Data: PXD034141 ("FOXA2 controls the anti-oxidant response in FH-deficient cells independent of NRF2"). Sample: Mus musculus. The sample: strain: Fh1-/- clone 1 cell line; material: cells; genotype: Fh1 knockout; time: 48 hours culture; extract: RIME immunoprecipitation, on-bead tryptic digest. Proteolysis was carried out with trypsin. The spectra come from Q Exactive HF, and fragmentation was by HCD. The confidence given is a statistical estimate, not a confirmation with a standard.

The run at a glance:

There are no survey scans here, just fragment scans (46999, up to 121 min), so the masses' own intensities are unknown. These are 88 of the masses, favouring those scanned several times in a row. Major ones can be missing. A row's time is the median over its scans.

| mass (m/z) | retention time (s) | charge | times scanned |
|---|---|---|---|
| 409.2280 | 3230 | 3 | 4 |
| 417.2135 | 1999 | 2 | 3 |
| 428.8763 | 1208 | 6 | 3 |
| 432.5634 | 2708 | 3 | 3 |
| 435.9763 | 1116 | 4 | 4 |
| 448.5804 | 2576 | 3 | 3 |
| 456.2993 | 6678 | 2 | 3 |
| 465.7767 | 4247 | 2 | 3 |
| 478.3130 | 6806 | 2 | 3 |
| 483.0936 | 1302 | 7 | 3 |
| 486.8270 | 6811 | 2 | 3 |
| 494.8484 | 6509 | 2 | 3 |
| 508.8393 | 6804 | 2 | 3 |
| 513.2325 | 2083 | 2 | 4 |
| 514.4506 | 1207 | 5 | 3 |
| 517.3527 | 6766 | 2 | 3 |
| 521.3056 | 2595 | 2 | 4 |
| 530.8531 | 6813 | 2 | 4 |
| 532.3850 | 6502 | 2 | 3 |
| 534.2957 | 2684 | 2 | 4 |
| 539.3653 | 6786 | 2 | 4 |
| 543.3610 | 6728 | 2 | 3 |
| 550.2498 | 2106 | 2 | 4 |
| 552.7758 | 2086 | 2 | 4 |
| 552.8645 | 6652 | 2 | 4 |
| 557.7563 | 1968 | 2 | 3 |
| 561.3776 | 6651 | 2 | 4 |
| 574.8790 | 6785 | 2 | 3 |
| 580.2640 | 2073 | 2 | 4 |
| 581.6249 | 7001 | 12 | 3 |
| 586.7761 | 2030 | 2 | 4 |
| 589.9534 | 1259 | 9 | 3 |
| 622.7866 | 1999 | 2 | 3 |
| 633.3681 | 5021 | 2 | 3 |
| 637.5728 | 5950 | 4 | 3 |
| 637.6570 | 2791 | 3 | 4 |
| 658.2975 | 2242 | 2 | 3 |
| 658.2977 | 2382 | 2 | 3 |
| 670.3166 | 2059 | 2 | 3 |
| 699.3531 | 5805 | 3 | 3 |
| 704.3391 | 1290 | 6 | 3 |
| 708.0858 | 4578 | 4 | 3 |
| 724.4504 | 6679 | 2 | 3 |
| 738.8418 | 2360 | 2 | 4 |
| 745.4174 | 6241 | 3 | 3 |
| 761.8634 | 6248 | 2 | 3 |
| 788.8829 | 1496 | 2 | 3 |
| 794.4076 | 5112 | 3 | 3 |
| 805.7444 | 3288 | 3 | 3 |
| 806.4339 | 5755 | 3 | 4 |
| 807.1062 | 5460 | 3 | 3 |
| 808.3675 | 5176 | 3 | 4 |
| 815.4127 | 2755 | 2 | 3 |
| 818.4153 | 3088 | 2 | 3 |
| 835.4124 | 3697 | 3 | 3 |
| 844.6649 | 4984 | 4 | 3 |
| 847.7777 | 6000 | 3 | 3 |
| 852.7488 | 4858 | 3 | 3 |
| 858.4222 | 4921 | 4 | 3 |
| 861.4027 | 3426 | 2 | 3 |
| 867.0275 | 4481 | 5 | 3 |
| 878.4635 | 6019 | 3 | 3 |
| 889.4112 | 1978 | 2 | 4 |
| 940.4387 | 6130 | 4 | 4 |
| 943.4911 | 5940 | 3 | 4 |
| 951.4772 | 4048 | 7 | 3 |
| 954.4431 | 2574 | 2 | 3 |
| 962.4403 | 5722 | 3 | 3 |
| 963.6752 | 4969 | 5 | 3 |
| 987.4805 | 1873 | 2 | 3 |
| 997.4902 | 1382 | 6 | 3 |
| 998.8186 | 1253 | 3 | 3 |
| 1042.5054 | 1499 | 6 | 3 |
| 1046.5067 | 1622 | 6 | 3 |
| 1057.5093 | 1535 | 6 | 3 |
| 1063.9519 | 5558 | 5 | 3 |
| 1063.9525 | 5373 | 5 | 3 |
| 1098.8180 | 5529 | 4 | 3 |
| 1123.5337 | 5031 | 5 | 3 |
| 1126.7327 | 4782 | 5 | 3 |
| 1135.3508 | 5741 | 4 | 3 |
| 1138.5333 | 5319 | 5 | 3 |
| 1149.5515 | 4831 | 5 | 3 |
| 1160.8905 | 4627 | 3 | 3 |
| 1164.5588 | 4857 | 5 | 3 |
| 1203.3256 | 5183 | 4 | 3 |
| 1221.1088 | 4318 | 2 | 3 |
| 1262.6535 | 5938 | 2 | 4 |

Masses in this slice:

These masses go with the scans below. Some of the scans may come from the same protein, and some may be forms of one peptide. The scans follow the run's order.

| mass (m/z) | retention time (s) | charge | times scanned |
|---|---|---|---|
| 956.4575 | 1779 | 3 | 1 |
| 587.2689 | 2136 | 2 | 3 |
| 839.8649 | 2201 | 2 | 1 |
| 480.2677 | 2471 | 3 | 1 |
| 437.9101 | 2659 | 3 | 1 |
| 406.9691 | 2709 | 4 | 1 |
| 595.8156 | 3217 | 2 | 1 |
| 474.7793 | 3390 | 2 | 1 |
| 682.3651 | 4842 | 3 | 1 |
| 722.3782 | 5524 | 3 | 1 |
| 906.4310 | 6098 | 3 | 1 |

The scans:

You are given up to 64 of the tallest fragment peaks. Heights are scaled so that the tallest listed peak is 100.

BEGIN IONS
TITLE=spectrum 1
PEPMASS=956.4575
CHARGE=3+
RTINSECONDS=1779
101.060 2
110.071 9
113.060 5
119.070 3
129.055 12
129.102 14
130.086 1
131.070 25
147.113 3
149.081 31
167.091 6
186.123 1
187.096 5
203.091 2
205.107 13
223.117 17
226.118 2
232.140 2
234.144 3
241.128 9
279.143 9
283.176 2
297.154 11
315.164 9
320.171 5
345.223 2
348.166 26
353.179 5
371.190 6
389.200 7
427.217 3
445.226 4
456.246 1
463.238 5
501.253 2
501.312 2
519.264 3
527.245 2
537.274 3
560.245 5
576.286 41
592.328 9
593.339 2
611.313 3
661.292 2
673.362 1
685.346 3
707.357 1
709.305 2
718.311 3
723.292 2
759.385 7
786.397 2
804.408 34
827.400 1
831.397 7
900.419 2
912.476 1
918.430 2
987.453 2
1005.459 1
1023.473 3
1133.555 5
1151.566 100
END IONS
Suggested sequence: [Gln->pyro-Glu]-QVHPDTGISSKAM[Oxidation]SIM[Oxidation]NSFVTGIFER
Estimated confidence: 0.90
Other contenders: nothing close
Protein: a variant or close relative of Histone H2B type 1-F/J/L (H2bc7, P10853)
Fragment assignments: H immonium = 110.071 | y(3)²⁺ = 226.118 | a(3) = 320.171 | b(3) = 348.166 | y(6)-NH3²⁺ = 353.179 | b(5) = 560.245 | b(6) = 661.292 | b(7) = 718.311 | b(8) = 831.397 | b(9)-H2O = 900.419 | b(9) = 918.430 | b(10)-H2O = 987.453 | b(10) = 1005.459 | b(11) = 1133.555

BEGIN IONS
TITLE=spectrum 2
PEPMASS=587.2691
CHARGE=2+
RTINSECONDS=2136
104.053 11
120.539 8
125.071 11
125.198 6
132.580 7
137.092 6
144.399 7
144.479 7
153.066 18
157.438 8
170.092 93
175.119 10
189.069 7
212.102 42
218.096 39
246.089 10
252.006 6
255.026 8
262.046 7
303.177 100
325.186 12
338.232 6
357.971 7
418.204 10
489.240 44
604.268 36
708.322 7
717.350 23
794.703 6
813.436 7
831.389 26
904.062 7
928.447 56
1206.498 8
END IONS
Suggested sequence: no confident match

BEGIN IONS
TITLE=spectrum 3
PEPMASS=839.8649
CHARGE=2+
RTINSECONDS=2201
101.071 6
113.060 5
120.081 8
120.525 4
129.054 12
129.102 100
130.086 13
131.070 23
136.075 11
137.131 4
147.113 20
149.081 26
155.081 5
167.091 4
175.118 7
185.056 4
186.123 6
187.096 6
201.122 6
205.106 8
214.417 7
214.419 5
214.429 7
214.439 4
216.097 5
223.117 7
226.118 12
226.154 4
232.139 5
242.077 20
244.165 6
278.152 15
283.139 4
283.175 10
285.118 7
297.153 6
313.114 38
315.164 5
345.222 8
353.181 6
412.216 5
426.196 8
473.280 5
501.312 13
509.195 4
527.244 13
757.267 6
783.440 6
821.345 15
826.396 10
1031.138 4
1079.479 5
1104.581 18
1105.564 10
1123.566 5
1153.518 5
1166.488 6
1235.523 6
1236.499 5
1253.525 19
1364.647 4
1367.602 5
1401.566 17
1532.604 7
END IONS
Suggested sequence: SN[Ammonia-loss]GALSSEEREEEMK
Estimated confidence: 0.70
Other contenders: another sequence or form (0.30)
Protein: ELKS/Rab6-interacting/CAST family member 1 (Erc1, Q99MI1), if the peptide is right
Fragment assignments: y(1)-H2O = 129.102 | y(1)-NH3 = 130.086 | y(1) = 147.113 | b(2) = 185.056 | b(3) = 242.077 | y(2) = 278.152 | a(4) = 285.118 | b(4) = 313.114 | b(5) = 426.196 | y(8) = 1079.479 | y(9) = 1166.488 | y(10)-H2O = 1235.523 | y(10)-NH3 = 1236.499 | y(10) = 1253.525 | b(13) = 1401.566 | b(14) = 1532.604

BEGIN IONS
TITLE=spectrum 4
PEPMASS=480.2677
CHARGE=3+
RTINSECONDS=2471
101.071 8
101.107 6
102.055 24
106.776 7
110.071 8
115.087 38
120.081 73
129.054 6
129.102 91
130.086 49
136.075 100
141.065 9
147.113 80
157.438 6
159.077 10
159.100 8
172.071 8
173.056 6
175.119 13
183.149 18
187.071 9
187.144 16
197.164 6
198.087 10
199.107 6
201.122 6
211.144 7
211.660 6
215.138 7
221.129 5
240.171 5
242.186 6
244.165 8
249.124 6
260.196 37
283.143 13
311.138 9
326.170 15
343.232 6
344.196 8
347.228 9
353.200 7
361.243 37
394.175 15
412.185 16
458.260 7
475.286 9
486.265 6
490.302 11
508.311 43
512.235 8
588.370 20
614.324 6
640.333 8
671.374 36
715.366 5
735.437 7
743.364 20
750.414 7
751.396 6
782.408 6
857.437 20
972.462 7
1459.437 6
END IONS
Suggested sequence: KKPLDGEYFTLK
Estimated confidence: 0.99
Other contenders: nothing close
Protein: Cellular tumor antigen p53 (Tp53, P02340)
Fragment assignments: a(1) = 101.107 | E immonium = 102.055 | F immonium = 120.081 | b(2)²⁺ = 129.102 | y(1)-NH3 = 130.086 | Y immonium = 136.075 | y(1) = 147.113 | internal GE-CO = 159.077 | internal DG = 173.056 | internal PL-CO = 183.149 | internal GE = 187.071 | internal TL-CO = 187.144 | internal PL = 211.144 | internal TL = 215.138 | internal FT-CO = 221.129 | b(2)-NH3 = 240.171 | y(2)-H2O = 242.186 | internal FT = 249.124 | y(2) = 260.196 | internal YF-CO = 283.143 | internal YF = 311.138 | internal PLD = 326.170 | y(3)-H2O = 343.232 | y(3) = 361.243 | internal YFT-H2O = 394.175 | internal YFT = 412.185 | y(4)-H2O = 490.302 | y(4) = 508.311 | internal PLDGE = 512.235 | y(5) = 671.374 | b(7)-H2O = 750.414 | b(7)-NH3 = 751.396 | y(6)-H2O = 782.408 | y(7) = 857.437 | y(8) = 972.462

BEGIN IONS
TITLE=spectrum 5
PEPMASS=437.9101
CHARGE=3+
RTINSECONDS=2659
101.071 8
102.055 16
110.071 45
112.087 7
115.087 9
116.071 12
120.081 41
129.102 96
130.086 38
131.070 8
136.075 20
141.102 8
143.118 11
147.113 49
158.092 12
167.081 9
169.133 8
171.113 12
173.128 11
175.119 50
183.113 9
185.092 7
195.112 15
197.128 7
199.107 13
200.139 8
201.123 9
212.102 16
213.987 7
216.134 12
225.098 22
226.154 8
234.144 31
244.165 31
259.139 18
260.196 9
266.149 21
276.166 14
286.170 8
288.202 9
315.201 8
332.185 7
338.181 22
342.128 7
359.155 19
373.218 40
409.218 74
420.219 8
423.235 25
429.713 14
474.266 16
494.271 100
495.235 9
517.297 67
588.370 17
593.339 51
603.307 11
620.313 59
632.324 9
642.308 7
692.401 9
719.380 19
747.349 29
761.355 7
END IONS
Suggested sequence: HSLAPNVVAFTR
Estimated confidence: 0.99
Other contenders: nothing close
Protein: Ras-specific guanine nucleotide-releasing factor RalGPS1 (Ralgps1, A2AR50)
Fragment assignments: H immonium = 110.071 | R-NH3 immonium = 112.087 | F immonium = 120.081 | internal VA-CO = 143.118 | y(1)-NH3 = 158.092 | internal VA = 171.113 | internal SL-CO = 173.128 | y(1) = 175.119 | internal SL-H2O = 183.113 | internal SL = 201.123 | internal PN = 212.102 | b(2) = 225.098 | y(2)-NH3 = 259.139 | y(2) = 276.166 | b(3) = 338.181 | b(4) = 409.218 | y(3) = 423.235 | y(4) = 494.271 | y(5) = 593.339 | b(6) = 620.313 | y(6) = 692.401 | b(7) = 719.380

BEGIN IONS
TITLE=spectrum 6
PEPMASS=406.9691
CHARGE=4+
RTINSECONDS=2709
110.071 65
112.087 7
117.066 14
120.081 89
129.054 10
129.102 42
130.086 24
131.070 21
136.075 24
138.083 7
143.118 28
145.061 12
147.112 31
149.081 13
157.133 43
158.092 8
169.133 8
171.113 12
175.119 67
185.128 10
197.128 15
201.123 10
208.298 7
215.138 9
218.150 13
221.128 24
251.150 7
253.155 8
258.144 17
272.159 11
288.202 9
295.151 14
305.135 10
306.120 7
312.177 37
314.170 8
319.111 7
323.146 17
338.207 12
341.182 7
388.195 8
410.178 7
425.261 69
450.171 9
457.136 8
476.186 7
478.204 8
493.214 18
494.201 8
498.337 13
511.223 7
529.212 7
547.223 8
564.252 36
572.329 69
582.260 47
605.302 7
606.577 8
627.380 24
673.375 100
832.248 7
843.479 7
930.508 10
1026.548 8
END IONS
Suggested sequence: NAHSTAISGLTFLHR
Estimated confidence: 0.99
Other contenders: nothing close
Protein: WD repeat domain 36 (Wdr36, Q3TAQ9)
Fragment assignments: H immonium = 110.071 | R-NH3 immonium = 112.087 | internal SG-CO = 117.066 | F immonium = 120.081 | internal GL-CO = 143.118 | internal SG = 145.061 | internal AI-CO = 157.133 | a(2) = 158.092 | internal GL = 171.113 | y(1) = 175.119 | internal AI = 185.128 | internal LT-H2O = 197.128 | internal IS = 201.123 | internal LT = 215.138 | internal LH = 251.150 | internal ISG = 258.144 | internal AIS = 272.159 | a(3) = 295.151 | b(3)-H2O = 305.135 | b(3)-NH3 = 306.120 | y(2) = 312.177 | b(3) = 323.146 | b(4) = 410.178 | y(3) = 425.261 | b(5)-H2O = 493.214 | b(5)-NH3 = 494.201 | b(5) = 511.223 | b(6)-H2O = 564.252 | y(4) = 572.329 | b(6) = 582.260 | y(5) = 673.375 | y(7) = 843.479 | y(8) = 930.508

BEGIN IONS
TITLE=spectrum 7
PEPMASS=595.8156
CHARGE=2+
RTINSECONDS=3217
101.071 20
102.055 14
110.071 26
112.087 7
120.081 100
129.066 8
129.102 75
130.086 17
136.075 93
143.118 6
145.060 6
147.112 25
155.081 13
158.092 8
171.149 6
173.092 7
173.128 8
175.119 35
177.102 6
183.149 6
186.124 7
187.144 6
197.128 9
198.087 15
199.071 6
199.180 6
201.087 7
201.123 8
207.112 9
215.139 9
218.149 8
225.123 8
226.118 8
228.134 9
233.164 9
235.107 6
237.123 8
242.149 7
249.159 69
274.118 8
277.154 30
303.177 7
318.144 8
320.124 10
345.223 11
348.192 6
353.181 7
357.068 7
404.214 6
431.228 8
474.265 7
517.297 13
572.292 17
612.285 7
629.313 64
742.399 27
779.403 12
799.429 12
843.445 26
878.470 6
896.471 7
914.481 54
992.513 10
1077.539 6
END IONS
Suggested sequence: LYATLGPNWR
Estimated confidence: 0.99
Other contenders: nothing close
Protein: Ras-specific guanine nucleotide-releasing factor RalGPS1 (Ralgps1, A2AR50)
Fragment assignments: R-NH3 immonium = 112.087 | Y immonium = 136.075 | internal GP = 155.081 | y(1)-NH3 = 158.092 | internal AT = 173.092 | y(1) = 175.119 | internal TL-CO = 187.144 | internal TL-H2O = 197.128 | internal YA-CO = 207.112 | internal TL = 215.139 | internal YA = 235.107 | a(2) = 249.159 | b(2) = 277.154 | b(3) = 348.192 | b(4)-H2O = 431.228 | y(4) = 572.292 | y(5)-NH3 = 612.285 | y(5) = 629.313 | y(6) = 742.399 | y(7) = 843.445 | y(8)-H2O = 896.471 | y(8) = 914.481 | y(9) = 1077.539

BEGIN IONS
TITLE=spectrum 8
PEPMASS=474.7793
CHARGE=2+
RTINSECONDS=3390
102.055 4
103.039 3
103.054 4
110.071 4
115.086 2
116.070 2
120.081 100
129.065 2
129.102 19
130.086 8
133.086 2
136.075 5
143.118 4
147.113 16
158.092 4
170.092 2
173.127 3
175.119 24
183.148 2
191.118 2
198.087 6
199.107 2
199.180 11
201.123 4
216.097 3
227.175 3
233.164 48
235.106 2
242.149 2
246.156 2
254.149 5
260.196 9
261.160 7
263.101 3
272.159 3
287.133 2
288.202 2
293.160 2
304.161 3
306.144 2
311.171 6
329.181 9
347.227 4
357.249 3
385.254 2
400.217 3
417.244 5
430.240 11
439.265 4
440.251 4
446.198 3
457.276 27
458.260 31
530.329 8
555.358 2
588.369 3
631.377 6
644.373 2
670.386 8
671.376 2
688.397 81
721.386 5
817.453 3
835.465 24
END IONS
Suggested sequence: LFGTLLER
Estimated confidence: 0.98
Other contenders: nothing close
Protein: Nucleolar complex protein 4 homolog (Noc4l, Q8BHY2) (or a close relative)
Fragment assignments: E immonium = 102.055 | F immonium = 120.081 | y(1)-NH3 = 158.092 | y(1) = 175.119 | internal LL-CO = 199.180 | internal LL = 227.175 | a(2) = 233.164 | internal GTL-H2O = 254.149 | b(2) = 261.160 | internal GTL = 272.159 | y(2)-NH3 = 287.133 | y(2) = 304.161 | internal FGT = 306.144 | y(3)-NH3 = 400.217 | y(3) = 417.244 | y(4) = 530.329 | y(5) = 631.377 | y(6)-H2O = 670.386 | y(6)-NH3 = 671.376 | y(6) = 688.397 | y(7)-H2O = 817.453 | y(7) = 835.465

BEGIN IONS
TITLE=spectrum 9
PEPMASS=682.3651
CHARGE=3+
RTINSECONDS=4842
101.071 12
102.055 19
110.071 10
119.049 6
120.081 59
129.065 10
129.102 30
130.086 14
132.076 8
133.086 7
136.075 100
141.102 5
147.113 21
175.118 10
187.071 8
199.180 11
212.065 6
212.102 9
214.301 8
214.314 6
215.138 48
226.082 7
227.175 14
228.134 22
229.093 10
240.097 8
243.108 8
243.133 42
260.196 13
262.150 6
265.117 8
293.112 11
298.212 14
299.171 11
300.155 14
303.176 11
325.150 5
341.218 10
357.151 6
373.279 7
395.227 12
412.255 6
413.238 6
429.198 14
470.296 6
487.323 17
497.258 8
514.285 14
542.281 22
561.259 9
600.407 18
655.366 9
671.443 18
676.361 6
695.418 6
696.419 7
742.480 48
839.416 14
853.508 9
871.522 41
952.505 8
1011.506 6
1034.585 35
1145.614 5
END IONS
Suggested sequence: LEEGLLNNQYEAALNLLK
Estimated confidence: 0.99
Other contenders: nothing close
Protein: WD repeat domain 36 (Wdr36, Q3TAQ9)
Fragment assignments: Q immonium = 101.071 | E immonium = 102.055 | y(1)-H2O = 129.102 | y(1)-NH3 = 130.086 | Y immonium = 136.075 | y(1) = 147.113 | internal EG = 187.071 | internal LL-CO = 199.180 | a(2) = 215.138 | internal LL = 227.175 | internal LN = 228.134 | internal NN = 229.093 | internal NQ = 243.108 | b(2) = 243.133 | y(2) = 260.196 | internal YE-CO = 265.117 | internal YE = 293.112 | internal ALN = 299.171 | internal EGL = 300.155 | internal LLN = 341.218 | internal NNQ = 357.151 | y(3) = 373.279 | internal ALNL = 412.255 | internal EGLL = 413.238 | b(4) = 429.198 | y(4)-NH3 = 470.296 | y(4) = 487.323 | a(5) = 514.285 | b(5) = 542.281 | y(5) = 600.407 | b(6) = 655.366 | y(6) = 671.443 | parent-H2O³⁺ = 676.361 | y(7) = 742.480 | y(8)-H2O = 853.508 | y(8) = 871.522 | b(9) = 1011.506 | y(9) = 1034.585 | y(10)-NH3 = 1145.614

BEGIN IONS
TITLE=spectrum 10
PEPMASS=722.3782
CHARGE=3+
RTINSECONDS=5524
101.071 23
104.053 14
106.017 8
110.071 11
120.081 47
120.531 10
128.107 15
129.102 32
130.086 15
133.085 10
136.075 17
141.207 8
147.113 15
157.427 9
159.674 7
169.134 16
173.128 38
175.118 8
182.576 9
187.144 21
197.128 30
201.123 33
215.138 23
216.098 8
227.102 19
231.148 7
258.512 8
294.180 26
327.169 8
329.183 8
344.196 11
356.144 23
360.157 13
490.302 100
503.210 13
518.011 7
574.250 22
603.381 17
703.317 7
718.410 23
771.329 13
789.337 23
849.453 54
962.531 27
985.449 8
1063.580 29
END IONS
Suggested sequence: VTPEEFASQITLMDIPVFK
Estimated confidence: 0.99
Other contenders: nothing close
Protein: Ras-specific guanine nucleotide-releasing factor RalGPS1 (Ralgps1, A2AR50)
Fragment assignments: Q immonium = 101.071 | M immonium = 104.053 | F immonium = 120.081 | y(1)-H2O = 129.102 | y(1)-NH3 = 130.086 | y(1) = 147.113 | a(2) = 173.128 | internal IT-CO = 187.144 | y(3)²⁺ = 197.128 | b(2) = 201.123 | internal IT = 215.138 | internal SQ = 216.098 | internal PE = 227.102 | y(2) = 294.180 | internal SQI = 329.183 | internal PVF = 344.196 | internal PEE = 356.144 | internal LMD = 360.157 | y(4) = 490.302 | internal PEEF = 503.210 | internal PEEFA = 574.250 | y(5) = 603.381 | y(6) = 718.410 | y(7) = 849.453 | y(8) = 962.531 | y(9) = 1063.580

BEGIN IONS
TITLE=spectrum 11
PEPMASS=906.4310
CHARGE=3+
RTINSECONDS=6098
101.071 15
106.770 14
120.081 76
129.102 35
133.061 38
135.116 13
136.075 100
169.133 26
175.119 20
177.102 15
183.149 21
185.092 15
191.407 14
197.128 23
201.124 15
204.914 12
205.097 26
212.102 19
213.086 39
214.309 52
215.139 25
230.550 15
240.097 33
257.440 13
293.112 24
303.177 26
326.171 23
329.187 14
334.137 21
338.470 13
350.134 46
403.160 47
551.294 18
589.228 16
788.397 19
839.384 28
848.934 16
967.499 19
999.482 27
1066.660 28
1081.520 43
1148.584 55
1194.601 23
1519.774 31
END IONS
Suggested sequence: [Gln->pyro-Glu]-QQYEGYGFEIPDILDSNTLQTFR
Estimated confidence: 0.90
Other contenders: nothing close
Protein: Translation machinery-associated protein 16 (Tma16, Q9CR02)
Fragment assignments: Q immonium = 101.071 | F immonium = 120.081 | Y immonium = 136.075 | y(1) = 175.119 | a(2) = 212.102 | b(2) = 240.097 | internal IPD = 326.171 | internal GFE = 334.137 | internal YEG = 350.134 | b(3) = 403.160 | y(4) = 551.294 | b(5) = 589.228 | y(9) = 1081.520 | y(10) = 1194.601 | y(13) = 1519.774

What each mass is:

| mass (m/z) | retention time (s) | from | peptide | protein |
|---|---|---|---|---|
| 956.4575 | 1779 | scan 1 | [Gln->pyro-Glu]-QVHPDTGISSKAM[Oxidation]SIM[Oxidation]NSFVTGIFER | a variant or close relative of H2bc7 |
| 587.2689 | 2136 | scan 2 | no label | - |
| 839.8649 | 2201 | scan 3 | SN[Ammonia-loss]GALSSEEREEEMK (uncertain) | Erc1, if the peptide is right |
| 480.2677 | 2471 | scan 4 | KKPLDGEYFTLK | Tp53 |
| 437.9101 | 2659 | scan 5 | HSLAPNVVAFTR | Ralgps1 |
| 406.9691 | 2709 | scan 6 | NAHSTAISGLTFLHR | Wdr36 |
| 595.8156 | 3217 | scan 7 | LYATLGPNWR | Ralgps1 |
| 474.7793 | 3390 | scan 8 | LFGTLLER | Noc4l (or a close relative) |
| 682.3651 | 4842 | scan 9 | LEEGLLNNQYEAALNLLK | Wdr36 |
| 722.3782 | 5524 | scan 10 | VTPEEFASQITLMDIPVFK | Ralgps1 |
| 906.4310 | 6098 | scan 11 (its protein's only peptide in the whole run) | [Gln->pyro-Glu]-QQYEGYGFEIPDILDSNTLQTFR | Tma16 (rests on one peptide) |

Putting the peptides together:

- Scans 5, 7 and 10: 3 peptides of Ras-specific guanine nucleotide-releasing factor RalGPS1 (Ralgps1, A2AR50). These scans cover residues 49-67, 85-96 and 420-429 of its 585 residues.
- Scans 6 and 9: 2 peptides of WD repeat domain 36 (Wdr36, Q3TAQ9). These scans cover residues 277-291 and 779-796 of its 899 residues.